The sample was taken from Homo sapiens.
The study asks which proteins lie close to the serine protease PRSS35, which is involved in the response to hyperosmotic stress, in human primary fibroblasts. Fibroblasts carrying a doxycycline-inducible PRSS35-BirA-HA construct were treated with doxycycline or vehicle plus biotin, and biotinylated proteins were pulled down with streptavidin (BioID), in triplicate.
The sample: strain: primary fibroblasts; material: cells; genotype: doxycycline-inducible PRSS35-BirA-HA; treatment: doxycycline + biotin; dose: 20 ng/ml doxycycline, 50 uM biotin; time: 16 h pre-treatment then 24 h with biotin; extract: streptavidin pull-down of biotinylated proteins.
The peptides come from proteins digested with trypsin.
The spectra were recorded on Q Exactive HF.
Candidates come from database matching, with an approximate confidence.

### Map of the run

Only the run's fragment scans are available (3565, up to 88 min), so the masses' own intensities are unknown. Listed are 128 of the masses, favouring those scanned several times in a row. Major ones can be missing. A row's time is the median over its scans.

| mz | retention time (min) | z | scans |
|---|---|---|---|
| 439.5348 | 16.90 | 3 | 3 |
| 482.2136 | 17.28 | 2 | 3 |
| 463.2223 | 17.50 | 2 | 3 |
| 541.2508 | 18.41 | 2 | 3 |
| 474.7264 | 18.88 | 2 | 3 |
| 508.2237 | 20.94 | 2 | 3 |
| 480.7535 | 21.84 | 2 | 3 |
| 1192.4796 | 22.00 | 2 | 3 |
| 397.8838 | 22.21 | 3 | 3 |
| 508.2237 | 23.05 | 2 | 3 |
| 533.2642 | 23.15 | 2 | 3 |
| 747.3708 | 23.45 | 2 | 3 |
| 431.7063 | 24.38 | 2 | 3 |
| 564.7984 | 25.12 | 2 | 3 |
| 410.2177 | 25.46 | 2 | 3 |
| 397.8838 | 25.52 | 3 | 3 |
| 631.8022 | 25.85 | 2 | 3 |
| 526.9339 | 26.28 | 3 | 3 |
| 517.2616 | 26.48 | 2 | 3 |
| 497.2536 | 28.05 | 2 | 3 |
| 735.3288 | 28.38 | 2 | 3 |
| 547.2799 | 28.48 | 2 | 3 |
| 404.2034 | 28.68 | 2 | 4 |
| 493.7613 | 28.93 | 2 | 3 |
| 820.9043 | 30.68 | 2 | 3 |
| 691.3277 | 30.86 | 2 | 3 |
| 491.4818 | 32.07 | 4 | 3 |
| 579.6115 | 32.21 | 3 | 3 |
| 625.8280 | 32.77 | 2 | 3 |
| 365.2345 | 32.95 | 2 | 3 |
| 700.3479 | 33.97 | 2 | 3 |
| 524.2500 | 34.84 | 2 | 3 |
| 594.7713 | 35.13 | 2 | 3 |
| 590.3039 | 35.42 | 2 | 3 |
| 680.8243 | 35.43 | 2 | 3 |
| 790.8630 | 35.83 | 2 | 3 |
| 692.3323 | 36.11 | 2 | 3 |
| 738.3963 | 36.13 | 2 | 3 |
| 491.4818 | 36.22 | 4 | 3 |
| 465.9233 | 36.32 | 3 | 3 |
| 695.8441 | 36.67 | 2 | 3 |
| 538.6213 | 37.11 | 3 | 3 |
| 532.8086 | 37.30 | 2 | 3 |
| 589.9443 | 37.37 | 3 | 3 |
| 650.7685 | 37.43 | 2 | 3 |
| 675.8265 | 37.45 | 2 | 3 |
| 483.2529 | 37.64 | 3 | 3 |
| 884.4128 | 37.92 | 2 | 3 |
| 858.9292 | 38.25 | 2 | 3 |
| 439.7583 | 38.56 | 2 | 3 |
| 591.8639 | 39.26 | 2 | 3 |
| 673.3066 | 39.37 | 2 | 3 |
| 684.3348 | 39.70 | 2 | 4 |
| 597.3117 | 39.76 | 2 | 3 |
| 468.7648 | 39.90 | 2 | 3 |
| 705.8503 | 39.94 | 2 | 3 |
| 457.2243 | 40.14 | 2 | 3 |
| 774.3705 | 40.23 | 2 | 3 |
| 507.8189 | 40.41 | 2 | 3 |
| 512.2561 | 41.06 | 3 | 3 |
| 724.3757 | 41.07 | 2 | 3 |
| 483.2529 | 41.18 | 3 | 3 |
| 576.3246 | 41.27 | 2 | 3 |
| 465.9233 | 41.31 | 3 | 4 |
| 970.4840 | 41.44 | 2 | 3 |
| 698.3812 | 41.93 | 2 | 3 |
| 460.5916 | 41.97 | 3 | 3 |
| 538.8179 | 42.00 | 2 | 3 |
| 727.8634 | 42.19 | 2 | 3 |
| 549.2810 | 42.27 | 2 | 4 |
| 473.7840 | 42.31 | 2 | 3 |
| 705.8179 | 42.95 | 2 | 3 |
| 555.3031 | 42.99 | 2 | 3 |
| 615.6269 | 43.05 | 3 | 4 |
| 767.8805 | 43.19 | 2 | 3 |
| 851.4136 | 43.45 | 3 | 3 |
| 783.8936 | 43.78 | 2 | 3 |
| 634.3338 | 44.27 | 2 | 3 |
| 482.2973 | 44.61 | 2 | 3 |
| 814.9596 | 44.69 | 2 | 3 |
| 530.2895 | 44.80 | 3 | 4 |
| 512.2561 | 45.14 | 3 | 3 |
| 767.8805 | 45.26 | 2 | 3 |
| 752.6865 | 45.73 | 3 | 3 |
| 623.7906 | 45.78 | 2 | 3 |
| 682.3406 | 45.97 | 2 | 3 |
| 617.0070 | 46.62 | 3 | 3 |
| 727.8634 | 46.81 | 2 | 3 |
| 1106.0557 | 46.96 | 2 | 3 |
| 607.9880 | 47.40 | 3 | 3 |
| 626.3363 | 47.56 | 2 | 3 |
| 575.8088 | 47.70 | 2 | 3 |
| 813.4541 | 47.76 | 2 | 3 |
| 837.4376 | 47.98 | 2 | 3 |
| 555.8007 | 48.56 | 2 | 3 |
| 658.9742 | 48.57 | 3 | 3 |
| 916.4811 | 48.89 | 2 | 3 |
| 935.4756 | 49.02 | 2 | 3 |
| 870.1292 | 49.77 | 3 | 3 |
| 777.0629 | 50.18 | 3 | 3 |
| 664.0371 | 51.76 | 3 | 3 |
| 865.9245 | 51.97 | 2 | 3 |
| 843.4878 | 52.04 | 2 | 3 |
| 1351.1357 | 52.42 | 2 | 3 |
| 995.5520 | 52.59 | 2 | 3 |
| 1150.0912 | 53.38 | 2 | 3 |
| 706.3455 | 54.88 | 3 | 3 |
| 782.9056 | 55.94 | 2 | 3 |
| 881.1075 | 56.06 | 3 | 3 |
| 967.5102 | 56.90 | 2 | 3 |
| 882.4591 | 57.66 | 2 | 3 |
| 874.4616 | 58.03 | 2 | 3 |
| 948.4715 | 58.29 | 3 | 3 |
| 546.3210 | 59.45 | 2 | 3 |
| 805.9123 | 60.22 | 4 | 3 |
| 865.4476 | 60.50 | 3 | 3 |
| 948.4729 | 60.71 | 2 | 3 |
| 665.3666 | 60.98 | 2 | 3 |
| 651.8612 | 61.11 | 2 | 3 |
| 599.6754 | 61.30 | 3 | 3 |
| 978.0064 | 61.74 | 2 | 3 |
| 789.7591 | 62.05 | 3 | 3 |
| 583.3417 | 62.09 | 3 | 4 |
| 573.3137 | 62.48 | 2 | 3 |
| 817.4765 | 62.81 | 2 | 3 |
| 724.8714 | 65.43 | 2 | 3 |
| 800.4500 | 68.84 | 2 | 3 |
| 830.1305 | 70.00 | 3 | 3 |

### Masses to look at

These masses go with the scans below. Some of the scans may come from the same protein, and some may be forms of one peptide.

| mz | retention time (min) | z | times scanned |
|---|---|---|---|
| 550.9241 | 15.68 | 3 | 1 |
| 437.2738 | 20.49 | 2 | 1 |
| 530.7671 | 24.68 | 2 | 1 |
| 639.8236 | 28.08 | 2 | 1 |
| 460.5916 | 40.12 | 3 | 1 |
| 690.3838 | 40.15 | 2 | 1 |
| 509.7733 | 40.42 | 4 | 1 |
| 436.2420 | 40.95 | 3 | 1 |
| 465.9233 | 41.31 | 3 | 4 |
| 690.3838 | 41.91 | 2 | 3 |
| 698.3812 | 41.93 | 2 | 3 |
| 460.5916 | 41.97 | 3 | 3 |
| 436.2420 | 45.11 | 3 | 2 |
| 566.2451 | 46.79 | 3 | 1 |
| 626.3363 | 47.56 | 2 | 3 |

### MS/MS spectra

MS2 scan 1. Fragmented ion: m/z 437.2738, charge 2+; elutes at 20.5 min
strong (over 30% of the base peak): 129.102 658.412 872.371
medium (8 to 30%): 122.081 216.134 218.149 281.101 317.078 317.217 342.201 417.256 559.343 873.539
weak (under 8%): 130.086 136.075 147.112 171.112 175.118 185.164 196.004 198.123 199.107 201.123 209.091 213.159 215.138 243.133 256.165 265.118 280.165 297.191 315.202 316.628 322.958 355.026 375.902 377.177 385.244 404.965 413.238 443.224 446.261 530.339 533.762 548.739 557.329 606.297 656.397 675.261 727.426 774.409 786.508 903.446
Interpreted peaks:
  147.112 y1
  218.149 y2
  317.217 y3
  446.261 y4
  559.343 y5
  658.412 y6
  786.508 y7
  216.134 b2
  315.202 b3
  557.329 b5
  656.397 b6
  129.102 y1-H2O
  130.086 y1-NH3
  201.123 y2-NH3
  385.244 y7-NH3^2
  198.123 b2-H2O
  199.107 b2-NH3
  297.191 b3-H2O
  873.539 parent
  342.201 int VLE
  413.238 int LEVA
Shortlist:
* SKVLEVAK (99%)

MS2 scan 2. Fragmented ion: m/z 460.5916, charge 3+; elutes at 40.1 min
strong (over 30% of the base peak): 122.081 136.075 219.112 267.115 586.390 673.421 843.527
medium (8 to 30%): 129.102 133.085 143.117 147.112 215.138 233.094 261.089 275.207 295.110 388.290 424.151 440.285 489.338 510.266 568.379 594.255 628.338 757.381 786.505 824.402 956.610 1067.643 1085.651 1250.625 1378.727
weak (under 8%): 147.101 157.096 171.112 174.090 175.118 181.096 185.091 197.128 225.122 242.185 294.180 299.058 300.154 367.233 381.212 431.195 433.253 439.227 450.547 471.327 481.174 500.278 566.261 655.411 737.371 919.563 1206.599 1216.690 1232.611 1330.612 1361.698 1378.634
Interpreted peaks:
  147.112 y1
  275.207 y2
  388.290 y3
  489.338 y4
  586.390 y5
  673.421 y6
  786.505 y7
  843.527 y8
  956.610 y9
  1085.651 y10
  1216.690 y11
  295.110 b2
  424.151 b3
  594.255 b5
  129.102 y1-H2O
  471.327 y4-H2O
  568.379 y5-H2O
  655.411 y6-H2O
  1067.643 y10-H2O
  267.115 a2
  566.261 a5
  143.117 int LG-CO
  157.096 int SP-CO
  171.112 int LG
  185.091 int SP
  197.128 int TI-H2O
  215.138 int TI
  233.094 int ME-CO
  242.185 int IK
  261.089 int ME
  300.154 int ELG
  431.195 int MELG
  440.285 int PTIK
  136.075 immonium Y
Shortlist:
* YMELGISPTIKK (99%)

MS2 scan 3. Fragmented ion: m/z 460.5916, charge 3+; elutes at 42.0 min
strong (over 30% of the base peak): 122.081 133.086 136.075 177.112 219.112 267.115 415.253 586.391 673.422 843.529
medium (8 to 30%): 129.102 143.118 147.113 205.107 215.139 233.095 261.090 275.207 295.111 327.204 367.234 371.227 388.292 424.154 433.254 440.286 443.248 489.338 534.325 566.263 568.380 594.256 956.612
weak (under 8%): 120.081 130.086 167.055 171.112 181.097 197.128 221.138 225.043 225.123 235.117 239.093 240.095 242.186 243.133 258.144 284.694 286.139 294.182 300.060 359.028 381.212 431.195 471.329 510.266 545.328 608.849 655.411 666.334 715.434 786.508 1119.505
Same precursor as scan 2, but 2 min later. The peaks in common include that scan's y2, y3, y4, y5, y6, y7, y8 and y9.
Interpreted peaks:
  147.113 y1
  275.207 y2
  388.292 y3
  489.338 y4
  586.391 y5
  673.422 y6
  786.508 y7
  843.529 y8
  956.612 y9
  608.849 y11^2
  295.111 b2
  424.154 b3
  594.256 b5
  129.102 y1-H2O
  130.086 y1-NH3
  471.329 y4-H2O
  568.380 y5-H2O
  284.694 y5-H2O^2
  655.411 y6-H2O
  534.325 y10-H2O^2
  267.115 a2
  566.263 a5
  143.118 int LG-CO
  171.112 int LG
  197.128 int TI-H2O
  215.139 int TI
  225.123 int EL-H2O
  233.095 int ME-CO
  242.186 int IK
  243.133 int EL
  258.144 int GIS
  261.090 int ME
  286.139 int SPT
  371.227 int LGIS
  431.195 int MELG
  440.286 int PTIK
  136.075 immonium Y
Shortlist:
* YMELGISPTIKK (99%)

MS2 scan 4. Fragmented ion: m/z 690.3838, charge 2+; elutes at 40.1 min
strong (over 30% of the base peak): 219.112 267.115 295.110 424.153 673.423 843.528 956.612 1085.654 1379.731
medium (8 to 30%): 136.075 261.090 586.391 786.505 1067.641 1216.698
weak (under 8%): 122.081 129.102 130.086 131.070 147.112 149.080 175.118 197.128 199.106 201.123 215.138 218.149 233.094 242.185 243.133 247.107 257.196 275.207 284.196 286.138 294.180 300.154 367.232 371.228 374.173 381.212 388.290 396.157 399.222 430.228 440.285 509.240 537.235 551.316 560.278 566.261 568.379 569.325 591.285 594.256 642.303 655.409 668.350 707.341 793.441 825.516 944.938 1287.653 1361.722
The same neutral mass as scan 2, at another charge and at about the same time. Shared peaks include that scan's y3, y5, y6, y7, y8, y9, y10 and y11.
Interpreted peaks:
  147.112 y1
  275.207 y2
  388.290 y3
  586.391 y5
  673.423 y6
  786.505 y7
  843.528 y8
  956.612 y9
  1085.654 y10
  1216.698 y11
  295.110 b2
  424.153 b3
  537.235 b4
  594.256 b5
  707.341 b6
  129.102 y1-H2O
  130.086 y1-NH3
  257.196 y2-H2O
  568.379 y5-H2O
  655.409 y6-H2O
  825.516 y8-H2O
  1067.641 y10-H2O
  267.115 a2
  396.157 a3
  509.240 a4
  566.261 a5
  197.128 int TI-H2O
  199.106 int PT
  201.123 int IS
  215.138 int TI
  233.094 int ME-CO
  242.185 int IK
  243.133 int EL
  261.090 int ME
  284.196 int LGI
  286.138 int SPT
  300.154 int ELG
  371.228 int LGIS
  374.173 int MEL
  399.222 int ISPT
  440.285 int PTIK
  136.075 immonium Y
Shortlist:
* YMELGISPTIKK (99%)

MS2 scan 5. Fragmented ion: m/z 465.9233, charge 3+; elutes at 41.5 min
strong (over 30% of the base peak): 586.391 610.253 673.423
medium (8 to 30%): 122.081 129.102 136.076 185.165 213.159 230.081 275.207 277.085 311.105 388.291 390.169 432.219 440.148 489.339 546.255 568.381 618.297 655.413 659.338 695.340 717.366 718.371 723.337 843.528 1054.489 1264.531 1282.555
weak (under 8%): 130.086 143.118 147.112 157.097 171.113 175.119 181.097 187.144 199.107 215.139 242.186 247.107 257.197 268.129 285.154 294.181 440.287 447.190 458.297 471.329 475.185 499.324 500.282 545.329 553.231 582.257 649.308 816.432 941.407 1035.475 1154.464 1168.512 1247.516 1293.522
Compared with scan 4, this peptide measures about 16.00 Da heavier. Recurring here: scan 4's y1, y2, y3, y5, y6 and y8. Shifted by that mass: that scan's b2 to 311.105, b3 to 440.148, b4 to 553.231, b5 to 610.253, b6 to 723.337.
Interpreted peaks:
  147.112 y1
  275.207 y2
  388.291 y3
  489.339 y4
  586.391 y5
  673.423 y6
  843.528 y8
  311.105 b2
  440.148 b3
  553.231 b4
  610.253 b5
  723.337 b6
  129.102 y1-H2O
  130.086 y1-NH3
  257.197 y2-H2O
  471.329 y4-H2O
  568.381 y5-H2O
  655.413 y6-H2O
  247.107 b2-CH4SO
  546.255 b5-CH4SO
  659.338 b6-CH4SO
  582.257 a5
  695.340 a6
  143.118 int LG-CO
  171.113 int LG
  181.097 int PT-H2O
  187.144 int TI-CO
  199.107 int PT
  215.139 int TI
  242.186 int IK
  277.085 int M[+15.9949]E
  390.169 int M[+15.9949]EL
  440.287 int PTIK
  447.190 int M[+15.9949]ELG
  136.076 immonium Y
Shortlist:
* YM[+15.9949]ELGISPTIKK (99%)

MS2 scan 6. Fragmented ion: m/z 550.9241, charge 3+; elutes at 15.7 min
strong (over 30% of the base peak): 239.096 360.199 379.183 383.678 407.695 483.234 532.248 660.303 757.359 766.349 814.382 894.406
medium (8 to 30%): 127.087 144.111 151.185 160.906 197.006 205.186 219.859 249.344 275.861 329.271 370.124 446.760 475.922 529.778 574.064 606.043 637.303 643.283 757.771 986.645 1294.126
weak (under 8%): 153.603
Interpreted peaks:
  360.199 y3
  532.248 y5
  660.303 y6
  757.359 y7
  379.183 y7^2
  814.382 y8
  407.695 y8^2
  483.234 b5
  637.303 b7
  766.349 b8
  383.678 b8^2
  894.406 b10
  643.283 y6-NH3
  127.087 a2
Shortlist:
* GPRGDPGEAGPQGDQGR (99%)

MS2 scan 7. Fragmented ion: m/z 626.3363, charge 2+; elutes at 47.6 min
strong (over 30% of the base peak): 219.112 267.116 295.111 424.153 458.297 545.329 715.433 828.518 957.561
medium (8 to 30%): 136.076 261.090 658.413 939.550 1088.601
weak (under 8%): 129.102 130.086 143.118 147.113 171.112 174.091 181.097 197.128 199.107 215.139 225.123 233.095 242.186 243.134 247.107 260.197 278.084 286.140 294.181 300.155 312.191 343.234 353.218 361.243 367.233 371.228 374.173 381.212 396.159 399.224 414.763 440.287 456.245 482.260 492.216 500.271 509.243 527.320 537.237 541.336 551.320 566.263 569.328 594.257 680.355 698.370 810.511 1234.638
Relative to scan 2, this peptide measures about 128.09 Da lighter. Recurring here: scan 2's b2, b3, b5 and y1. Shifted by that mass: that scan's y3 to 260.197 (y2 here), y4 to 361.243 (y3 here), y5 to 458.297 (y4 here), y6 to 545.329 (y5 here), y7 to 658.413 (y6 here).
Interpreted peaks:
  147.113 y1
  260.197 y2
  361.243 y3
  458.297 y4
  545.329 y5
  658.413 y6
  715.433 y7
  828.518 y8
  414.763 y8^2
  957.561 y9
  1088.601 y10
  295.111 b2
  424.153 b3
  537.237 b4
  594.257 b5
  129.102 y1-H2O
  130.086 y1-NH3
  242.186 y2-H2O
  343.234 y3-H2O
  440.287 y4-H2O
  527.320 y5-H2O
  810.511 y8-H2O
  939.550 y9-H2O
  267.116 a2
  396.159 a3
  509.243 a4
  566.263 a5
  143.118 int LG-CO
  171.112 int LG
  181.097 int PT-H2O
  197.128 int TI-H2O
  199.107 int PT
  215.139 int TI
  225.123 int EL-H2O
  233.095 int ME-CO
  243.134 int EL
  261.090 int ME
  286.140 int SPT
  294.181 int PTI-H2O
  300.155 int ELG
  312.191 int PTI
  371.228 int LGIS
  374.173 int MEL
  399.224 int ISPT
  136.076 immonium Y
Shortlist:
* YMELGISPTIK (99%)

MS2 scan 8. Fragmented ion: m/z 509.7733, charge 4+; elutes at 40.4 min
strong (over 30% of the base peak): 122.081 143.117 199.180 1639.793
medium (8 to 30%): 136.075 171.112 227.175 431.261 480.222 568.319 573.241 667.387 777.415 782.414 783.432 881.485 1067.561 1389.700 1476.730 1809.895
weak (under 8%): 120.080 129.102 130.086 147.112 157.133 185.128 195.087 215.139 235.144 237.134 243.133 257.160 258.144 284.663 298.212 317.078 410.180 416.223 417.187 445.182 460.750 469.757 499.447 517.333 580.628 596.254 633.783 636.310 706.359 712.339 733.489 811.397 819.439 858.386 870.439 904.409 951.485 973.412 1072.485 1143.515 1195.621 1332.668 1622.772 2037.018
Interpreted peaks:
  147.112 y1
  431.261 y4
  568.319 y5
  284.663 y5^2
  667.387 y6
  782.414 y7
  881.485 y8
  1067.561 y9
  1195.621 y10
  1332.668 y11
  1389.700 y12
  1476.730 y13
  1639.793 y14
  1809.895 y16
  227.175 b2
  298.212 b3
  129.102 y1-H2O
  130.086 y1-NH3
  257.160 y2-H2O
  258.144 y2-NH3
  1622.772 y14-NH3
  811.397 y14-H2O^2
  199.180 a2
  143.117 int AV-CO
  157.133 int IA-CO
  171.112 int AV
  185.128 int IA
  195.087 int GH
  237.134 int VH
  410.180 int SGHQ
  445.182 int YSGH
  136.075 immonium Y
Shortlist:
* IIAVYSGHQWVDVHGVQK (99%)

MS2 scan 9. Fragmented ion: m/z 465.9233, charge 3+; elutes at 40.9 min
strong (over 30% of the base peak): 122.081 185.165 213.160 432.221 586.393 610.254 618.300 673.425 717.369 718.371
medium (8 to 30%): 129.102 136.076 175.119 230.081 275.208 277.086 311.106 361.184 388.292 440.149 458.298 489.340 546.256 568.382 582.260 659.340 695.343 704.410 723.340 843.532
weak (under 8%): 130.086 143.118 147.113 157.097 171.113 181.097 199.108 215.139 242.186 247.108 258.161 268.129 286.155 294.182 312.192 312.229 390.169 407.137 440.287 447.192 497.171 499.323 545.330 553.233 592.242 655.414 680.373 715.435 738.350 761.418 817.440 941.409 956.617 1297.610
Same precursor as scan 5. Recurring here: that scan's b6, y1, y2, y3, y4, y5, y6 and y8.
Interpreted peaks:
  147.113 y1
  275.208 y2
  388.292 y3
  489.340 y4
  586.393 y5
  673.425 y6
  843.532 y8
  956.617 y9
  311.106 b2
  440.149 b3
  553.233 b4
  610.254 b5
  723.340 b6
  129.102 y1-H2O
  130.086 y1-NH3
  568.382 y5-H2O
  655.414 y6-H2O
  247.108 b2-CH4SO
  546.256 b5-CH4SO
  592.242 b5-H2O
  659.340 b6-CH4SO
  582.260 a5
  695.343 a6
  294.182 int PTI-H2O
  312.192 int PTI
  390.169 int M[+15.9949]EL
  440.287 int PTIK
  447.192 int M[+15.9949]ELG
  136.076 immonium Y
Shortlist:
* YM[+15.9949]ELGISPTIKK (99%)
Apparently also in the isolation window: LVVWAADR, charge 2, m/z 465.26; its peaks: y1 175.119, b2 213.160, b3 312.229, y3 361.184, y4 432.221, y5 618.300, y6 717.369

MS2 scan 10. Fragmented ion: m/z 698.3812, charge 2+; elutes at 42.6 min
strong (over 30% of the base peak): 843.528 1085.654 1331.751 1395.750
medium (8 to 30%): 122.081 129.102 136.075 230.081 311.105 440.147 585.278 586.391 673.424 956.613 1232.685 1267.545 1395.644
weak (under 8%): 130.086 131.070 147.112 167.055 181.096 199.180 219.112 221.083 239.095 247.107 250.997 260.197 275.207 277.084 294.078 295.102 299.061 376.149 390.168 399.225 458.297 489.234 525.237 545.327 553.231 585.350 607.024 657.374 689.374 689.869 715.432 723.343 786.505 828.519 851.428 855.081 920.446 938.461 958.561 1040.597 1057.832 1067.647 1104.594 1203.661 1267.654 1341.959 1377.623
Same neutral mass as scan 5, at another charge. Recurring here: that scan's b3, b4, b6, y1, y2, y5, y6 and y8.
Interpreted peaks:
  147.112 y1
  275.207 y2
  586.391 y5
  673.424 y6
  786.505 y7
  843.528 y8
  956.613 y9
  1085.654 y10
  1232.685 y11
  311.105 b2
  440.147 b3
  553.231 b4
  723.343 b6
  129.102 y1-H2O
  130.086 y1-NH3
  1067.647 y10-H2O
  247.107 b2-CH4SO
  376.149 b3-CH4SO
  489.234 b4-CH4SO
  525.237 a4
  689.374 parent-H2O^2
  689.869 parent-NH3^2
  1395.750 parent
  277.084 int M[+15.9949]E
  390.168 int M[+15.9949]EL
  399.225 int ISPT
  136.075 immonium Y
Shortlist:
* YM[+15.9949]ELGISPTIKK (99%)

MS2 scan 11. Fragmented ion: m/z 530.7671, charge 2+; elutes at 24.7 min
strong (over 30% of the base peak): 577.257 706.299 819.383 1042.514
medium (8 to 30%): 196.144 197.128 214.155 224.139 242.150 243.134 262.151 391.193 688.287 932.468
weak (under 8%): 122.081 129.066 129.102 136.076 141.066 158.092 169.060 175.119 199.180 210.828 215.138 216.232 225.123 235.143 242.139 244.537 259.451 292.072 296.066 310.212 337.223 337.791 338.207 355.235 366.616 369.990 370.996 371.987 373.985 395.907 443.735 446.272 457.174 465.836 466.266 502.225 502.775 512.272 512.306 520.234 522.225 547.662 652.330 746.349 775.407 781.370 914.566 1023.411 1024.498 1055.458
Interpreted peaks:
  175.119 y1
  262.151 y2
  391.193 y3
  520.234 y4
  577.257 y5
  706.299 y6
  819.383 y7
  932.468 y8
  242.150 b2
  355.235 b3
  158.092 y1-NH3
  502.225 y4-H2O
  688.287 y6-H2O
  224.139 b2-H2O
  225.123 b2-NH3
  337.223 b3-H2O
  338.207 b3-NH3
  466.266 b4-H2O
  652.330 b6-H2O
  781.370 b7-H2O
  214.155 a2
  215.138 int LE-CO
  243.134 int LE
Shortlist:
* QLLEGEESR (99%)

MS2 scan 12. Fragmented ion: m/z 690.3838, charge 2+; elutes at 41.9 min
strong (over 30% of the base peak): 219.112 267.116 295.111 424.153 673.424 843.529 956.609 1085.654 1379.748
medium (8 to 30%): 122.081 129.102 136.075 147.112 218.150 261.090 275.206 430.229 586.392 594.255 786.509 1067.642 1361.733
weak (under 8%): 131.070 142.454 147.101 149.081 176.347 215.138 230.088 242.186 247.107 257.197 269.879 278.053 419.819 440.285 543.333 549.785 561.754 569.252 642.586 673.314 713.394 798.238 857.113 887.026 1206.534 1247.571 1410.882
Same precursor as scan 4, but 2 min later. Shared peaks include that scan's y1, y2, y5, y6, y7, y8, y9 and y10.
Interpreted peaks:
  147.112 y1
  275.206 y2
  586.392 y5
  673.424 y6
  786.509 y7
  843.529 y8
  956.609 y9
  1085.654 y10
  543.333 y10^2
  295.111 b2
  424.153 b3
  594.255 b5
  129.102 y1-H2O
  257.197 y2-H2O
  1067.642 y10-H2O
  267.116 a2
  215.138 int TI
  242.186 int IK
  261.090 int ME
  440.285 int PTIK
  136.075 immonium Y
Shortlist:
* YMELGISPTIKK (99%)

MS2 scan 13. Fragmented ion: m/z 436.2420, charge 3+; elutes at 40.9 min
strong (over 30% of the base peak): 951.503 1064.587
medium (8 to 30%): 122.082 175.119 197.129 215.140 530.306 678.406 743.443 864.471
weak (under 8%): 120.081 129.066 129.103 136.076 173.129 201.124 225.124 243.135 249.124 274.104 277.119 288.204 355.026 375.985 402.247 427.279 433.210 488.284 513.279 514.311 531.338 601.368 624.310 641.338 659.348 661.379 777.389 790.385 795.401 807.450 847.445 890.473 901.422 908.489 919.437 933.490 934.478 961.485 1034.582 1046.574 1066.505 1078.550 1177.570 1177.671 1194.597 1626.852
Interpreted peaks:
  488.284 y4
  807.450 y6
  1064.587 y8
  1177.671 y9
  243.135 b2
  933.490 b7
  129.103 y1-H2O
  1046.574 y8-H2O
  225.124 b2-H2O
  215.140 a2
  136.076 immonium Y
Shortlist:
* ELKEYRNNLK (98%)
Apparently also in the isolation window: IKFEMEQNLR, charge 3, m/z 436.56; its peaks: y1 175.119, y2 288.204, y3 402.247, y4 530.306, y5 659.348, y6 790.385, y7 919.437, y8 1066.505, y9 1194.597

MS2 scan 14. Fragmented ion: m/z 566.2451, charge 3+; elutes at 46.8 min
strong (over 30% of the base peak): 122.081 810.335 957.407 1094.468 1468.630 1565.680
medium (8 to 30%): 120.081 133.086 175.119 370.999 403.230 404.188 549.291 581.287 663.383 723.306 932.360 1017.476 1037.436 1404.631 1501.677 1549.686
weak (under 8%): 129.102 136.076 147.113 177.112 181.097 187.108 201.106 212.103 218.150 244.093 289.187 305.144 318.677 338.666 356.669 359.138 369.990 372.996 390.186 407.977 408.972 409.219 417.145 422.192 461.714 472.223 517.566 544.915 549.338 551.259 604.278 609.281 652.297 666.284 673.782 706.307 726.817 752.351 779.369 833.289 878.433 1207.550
Interpreted peaks:
  175.119 y1
  404.188 y3
  666.284 y5
  723.306 y6
  810.335 y7
  957.407 y8
  1094.468 y9
  1207.550 y10
  604.278 y10^2
  726.817 y13^2
  1549.686 y14
  359.138 b4
  181.097 b2-CH4SO
  544.915 parent-CH4SO^3
  212.103 int PGG
  120.081 immonium F
Shortlist:
* M[+15.9949]PGGMIHFSGFDNDR (90%)
* MPGGM[+15.9949]IHFSGFDNDR (10%)
Localization is not certain.

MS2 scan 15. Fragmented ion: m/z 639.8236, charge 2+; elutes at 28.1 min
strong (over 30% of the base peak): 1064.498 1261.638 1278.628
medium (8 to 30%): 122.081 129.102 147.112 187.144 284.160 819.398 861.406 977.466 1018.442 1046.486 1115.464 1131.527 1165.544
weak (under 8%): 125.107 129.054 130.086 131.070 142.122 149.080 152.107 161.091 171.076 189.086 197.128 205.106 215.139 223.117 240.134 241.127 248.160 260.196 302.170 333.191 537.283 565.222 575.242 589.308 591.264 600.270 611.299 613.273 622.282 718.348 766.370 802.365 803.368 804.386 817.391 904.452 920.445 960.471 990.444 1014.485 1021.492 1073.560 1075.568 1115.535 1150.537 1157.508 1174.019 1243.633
Interpreted peaks:
  977.466 y8
  1064.498 y9
  1165.544 y10
  215.139 b2
  302.170 b3
  1046.486 y9-H2O
  197.128 b2-H2O
  284.160 b3-H2O
  187.144 a2
  1278.628 parent
Shortlist:
* LTSRSSQESQR (45%)
* SDQSRLDSELK via the M+1 peak (15%)
* other (40%)
Another sequence also explains some of the peaks.

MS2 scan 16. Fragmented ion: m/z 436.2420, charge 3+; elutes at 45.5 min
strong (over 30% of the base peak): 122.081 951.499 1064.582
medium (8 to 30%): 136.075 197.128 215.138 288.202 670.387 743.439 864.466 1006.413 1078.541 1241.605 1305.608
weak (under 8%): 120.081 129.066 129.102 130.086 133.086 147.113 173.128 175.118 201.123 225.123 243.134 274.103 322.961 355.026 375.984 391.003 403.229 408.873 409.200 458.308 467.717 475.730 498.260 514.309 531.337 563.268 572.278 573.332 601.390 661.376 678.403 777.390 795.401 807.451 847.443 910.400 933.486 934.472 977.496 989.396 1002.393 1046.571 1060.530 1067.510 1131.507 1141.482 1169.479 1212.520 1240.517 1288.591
The same precursor as scan 13, but 5 min later. Shared peaks include scan 13's b2, b7, y6 and y8.
Interpreted peaks:
  147.113 y1
  807.451 y6
  1064.582 y8
  243.134 b2
  933.486 b7
  129.102 y1-H2O
  130.086 y1-NH3
  1046.571 y8-H2O
  225.123 b2-H2O
  215.138 a2
  136.075 immonium Y
Shortlist:
* ELKEYRNNLK (90%)

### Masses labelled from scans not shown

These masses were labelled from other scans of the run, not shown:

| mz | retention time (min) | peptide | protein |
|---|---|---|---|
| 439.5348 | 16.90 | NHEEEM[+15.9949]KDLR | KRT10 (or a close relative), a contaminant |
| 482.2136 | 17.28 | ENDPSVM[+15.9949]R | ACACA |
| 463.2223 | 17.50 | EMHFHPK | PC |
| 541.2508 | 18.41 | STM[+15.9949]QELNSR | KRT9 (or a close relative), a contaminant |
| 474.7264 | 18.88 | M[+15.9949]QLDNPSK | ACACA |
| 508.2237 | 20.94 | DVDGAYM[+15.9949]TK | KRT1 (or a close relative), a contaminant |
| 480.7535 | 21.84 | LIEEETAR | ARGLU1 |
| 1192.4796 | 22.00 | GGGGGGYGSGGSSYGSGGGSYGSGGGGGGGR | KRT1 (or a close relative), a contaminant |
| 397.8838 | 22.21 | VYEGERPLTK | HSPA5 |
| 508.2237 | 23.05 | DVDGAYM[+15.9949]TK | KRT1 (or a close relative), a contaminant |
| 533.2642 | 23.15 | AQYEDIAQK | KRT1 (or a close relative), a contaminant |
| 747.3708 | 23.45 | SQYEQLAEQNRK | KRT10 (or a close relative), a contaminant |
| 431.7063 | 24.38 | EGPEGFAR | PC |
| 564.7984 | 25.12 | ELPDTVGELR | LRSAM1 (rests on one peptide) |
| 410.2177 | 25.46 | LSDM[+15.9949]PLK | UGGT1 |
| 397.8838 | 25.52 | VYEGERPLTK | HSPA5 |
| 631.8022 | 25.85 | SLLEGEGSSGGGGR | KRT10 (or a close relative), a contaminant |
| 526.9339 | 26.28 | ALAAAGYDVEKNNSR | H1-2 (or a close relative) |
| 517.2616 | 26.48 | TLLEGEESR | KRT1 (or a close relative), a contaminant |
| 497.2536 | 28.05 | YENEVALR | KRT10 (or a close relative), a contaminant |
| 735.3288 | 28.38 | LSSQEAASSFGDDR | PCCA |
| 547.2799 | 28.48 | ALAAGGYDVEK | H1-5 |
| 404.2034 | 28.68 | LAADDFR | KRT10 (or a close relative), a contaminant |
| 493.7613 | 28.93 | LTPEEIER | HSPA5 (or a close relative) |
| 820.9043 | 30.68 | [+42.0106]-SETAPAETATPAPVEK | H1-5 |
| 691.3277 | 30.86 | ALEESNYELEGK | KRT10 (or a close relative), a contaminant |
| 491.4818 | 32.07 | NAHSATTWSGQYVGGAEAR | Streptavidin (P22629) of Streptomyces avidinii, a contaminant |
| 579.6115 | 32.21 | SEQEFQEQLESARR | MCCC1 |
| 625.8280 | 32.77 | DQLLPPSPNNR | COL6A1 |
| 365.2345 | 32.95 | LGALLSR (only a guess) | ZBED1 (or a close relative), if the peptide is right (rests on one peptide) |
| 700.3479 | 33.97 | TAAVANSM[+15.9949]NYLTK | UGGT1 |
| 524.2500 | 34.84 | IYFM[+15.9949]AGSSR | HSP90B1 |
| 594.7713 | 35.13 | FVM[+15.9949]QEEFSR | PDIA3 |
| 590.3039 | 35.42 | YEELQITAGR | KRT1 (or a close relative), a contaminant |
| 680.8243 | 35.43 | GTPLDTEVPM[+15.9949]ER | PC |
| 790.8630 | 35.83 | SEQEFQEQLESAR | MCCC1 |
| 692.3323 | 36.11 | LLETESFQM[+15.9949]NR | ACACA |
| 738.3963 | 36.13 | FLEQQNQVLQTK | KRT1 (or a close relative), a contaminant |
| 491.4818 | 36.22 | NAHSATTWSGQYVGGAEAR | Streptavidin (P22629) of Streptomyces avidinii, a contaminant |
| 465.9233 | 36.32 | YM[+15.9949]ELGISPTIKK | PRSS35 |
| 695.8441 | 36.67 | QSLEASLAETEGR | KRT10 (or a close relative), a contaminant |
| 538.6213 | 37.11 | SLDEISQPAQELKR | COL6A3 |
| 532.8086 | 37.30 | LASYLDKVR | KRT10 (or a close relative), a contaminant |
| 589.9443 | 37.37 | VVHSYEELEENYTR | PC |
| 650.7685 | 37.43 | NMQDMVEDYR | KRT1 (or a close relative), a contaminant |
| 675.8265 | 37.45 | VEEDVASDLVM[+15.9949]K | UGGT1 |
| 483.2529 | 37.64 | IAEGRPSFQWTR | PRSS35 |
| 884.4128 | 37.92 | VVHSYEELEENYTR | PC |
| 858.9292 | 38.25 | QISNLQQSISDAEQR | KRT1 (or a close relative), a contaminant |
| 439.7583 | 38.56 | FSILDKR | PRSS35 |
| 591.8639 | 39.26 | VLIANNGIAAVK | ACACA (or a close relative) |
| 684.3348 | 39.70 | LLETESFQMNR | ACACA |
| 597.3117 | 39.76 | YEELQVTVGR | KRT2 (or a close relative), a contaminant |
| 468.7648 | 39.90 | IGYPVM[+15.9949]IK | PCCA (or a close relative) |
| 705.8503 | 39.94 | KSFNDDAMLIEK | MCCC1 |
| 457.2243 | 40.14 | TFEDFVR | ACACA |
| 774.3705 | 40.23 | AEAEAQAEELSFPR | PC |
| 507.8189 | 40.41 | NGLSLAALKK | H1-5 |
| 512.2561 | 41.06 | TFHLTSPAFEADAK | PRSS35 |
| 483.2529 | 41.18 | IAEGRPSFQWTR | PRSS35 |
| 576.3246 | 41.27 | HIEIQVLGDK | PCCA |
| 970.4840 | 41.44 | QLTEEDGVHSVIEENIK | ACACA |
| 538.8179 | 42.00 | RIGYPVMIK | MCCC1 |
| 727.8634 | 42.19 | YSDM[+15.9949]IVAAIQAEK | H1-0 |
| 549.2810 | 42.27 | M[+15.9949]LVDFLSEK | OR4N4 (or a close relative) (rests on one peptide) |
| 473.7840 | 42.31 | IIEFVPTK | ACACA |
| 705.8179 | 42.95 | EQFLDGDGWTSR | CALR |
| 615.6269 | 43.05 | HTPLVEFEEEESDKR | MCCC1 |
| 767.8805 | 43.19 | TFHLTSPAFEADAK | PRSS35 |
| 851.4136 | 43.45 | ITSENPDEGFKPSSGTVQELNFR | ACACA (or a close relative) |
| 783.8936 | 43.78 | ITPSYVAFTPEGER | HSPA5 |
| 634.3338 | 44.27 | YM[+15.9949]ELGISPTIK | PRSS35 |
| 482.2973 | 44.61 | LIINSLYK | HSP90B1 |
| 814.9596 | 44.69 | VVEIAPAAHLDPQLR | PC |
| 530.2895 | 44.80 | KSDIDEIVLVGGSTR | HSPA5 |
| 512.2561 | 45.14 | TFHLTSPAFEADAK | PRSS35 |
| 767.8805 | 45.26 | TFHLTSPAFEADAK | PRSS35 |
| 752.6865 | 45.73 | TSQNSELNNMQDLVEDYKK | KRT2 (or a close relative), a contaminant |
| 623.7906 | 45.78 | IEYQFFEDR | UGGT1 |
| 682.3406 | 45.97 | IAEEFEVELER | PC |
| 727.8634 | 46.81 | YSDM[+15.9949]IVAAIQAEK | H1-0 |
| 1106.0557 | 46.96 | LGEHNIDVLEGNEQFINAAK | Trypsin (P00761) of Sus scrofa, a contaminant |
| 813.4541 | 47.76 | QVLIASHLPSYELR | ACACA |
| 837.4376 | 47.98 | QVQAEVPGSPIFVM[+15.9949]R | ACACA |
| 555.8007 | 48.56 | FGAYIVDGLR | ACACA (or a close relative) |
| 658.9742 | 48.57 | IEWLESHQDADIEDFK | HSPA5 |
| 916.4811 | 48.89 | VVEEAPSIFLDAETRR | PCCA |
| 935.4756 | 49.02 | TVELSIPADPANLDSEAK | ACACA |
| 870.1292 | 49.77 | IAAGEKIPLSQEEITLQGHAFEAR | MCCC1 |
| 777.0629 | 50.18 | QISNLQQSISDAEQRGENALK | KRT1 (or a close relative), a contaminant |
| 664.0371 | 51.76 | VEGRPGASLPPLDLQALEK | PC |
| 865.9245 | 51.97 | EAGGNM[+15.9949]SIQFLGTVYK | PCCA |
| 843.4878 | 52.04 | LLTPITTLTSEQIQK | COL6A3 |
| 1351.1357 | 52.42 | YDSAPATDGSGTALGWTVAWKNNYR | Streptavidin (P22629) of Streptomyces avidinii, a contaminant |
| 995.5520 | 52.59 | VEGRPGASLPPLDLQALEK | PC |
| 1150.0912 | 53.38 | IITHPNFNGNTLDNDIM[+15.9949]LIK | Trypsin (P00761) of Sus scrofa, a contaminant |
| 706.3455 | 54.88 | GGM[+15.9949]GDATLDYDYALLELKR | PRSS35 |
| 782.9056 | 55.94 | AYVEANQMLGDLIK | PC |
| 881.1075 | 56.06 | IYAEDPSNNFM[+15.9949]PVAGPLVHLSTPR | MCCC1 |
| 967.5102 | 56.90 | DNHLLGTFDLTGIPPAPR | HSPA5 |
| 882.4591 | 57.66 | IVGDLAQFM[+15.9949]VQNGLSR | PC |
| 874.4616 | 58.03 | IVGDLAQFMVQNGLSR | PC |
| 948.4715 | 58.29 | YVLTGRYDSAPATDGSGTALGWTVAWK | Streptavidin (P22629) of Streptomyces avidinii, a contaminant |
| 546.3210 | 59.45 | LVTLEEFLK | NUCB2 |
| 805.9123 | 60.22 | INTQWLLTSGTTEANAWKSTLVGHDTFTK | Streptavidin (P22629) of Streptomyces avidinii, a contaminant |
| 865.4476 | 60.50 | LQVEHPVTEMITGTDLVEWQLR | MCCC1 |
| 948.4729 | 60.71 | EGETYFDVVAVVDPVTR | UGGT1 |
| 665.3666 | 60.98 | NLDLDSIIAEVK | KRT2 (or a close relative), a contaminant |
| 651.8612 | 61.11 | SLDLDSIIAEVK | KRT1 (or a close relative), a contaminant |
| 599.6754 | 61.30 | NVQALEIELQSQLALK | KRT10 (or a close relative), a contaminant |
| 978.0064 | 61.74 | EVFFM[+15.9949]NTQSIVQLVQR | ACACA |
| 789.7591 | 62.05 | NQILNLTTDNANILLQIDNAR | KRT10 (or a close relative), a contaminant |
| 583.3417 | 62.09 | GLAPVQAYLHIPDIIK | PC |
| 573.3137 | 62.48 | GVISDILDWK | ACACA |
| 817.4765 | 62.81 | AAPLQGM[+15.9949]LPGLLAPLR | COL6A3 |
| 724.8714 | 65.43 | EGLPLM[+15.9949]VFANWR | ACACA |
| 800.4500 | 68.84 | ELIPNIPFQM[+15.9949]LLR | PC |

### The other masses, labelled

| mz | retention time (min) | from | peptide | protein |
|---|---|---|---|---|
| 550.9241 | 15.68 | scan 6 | GPRGDPGEAGPQGDQGR | COL6A1 |
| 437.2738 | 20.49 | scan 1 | SKVLEVAK | PDIA4 |
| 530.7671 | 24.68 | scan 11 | QLLEGEESR | KRT77 (or a close relative), a contaminant |
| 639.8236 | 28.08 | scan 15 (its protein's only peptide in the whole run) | LTSRSSQESQR (only a guess) | SLC4A7, if the peptide is right (rests on one peptide) |
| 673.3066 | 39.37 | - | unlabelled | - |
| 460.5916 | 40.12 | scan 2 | YMELGISPTIKK | PRSS35 |
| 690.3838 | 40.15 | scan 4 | YMELGISPTIKK | PRSS35 |
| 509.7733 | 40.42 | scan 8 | IIAVYSGHQWVDVHGVQK | PRSS35 |
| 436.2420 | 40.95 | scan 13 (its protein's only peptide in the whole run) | ELKEYRNNLK | PSME3IP1 (rests on one peptide) |
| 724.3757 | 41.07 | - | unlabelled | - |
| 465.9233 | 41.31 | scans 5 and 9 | YM[+15.9949]ELGISPTIKK | PRSS35 |
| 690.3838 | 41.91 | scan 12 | YMELGISPTIKK | PRSS35 |
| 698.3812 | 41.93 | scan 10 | YM[+15.9949]ELGISPTIKK | PRSS35 |
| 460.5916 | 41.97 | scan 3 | YMELGISPTIKK | PRSS35 |
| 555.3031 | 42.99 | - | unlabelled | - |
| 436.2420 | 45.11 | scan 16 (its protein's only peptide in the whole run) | ELKEYRNNLK | PSME3IP1 (rests on one peptide) |
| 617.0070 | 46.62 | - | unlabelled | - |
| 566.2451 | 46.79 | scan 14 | M[+15.9949]PGGMIHFSGFDNDR (site uncertain) | PRSS35 |
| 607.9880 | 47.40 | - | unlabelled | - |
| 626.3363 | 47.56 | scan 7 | YMELGISPTIK | PRSS35 |
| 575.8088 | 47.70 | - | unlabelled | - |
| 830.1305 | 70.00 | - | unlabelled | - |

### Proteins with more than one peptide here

- Scans 2, 3, 4, 5, 7, 8, 9, 10, 12 and 14: 4 peptides of Inactive serine protease 35 (PRSS35, Q8N3Z0). These scans cover residues 290-316 and 366-383 of its 413 residues.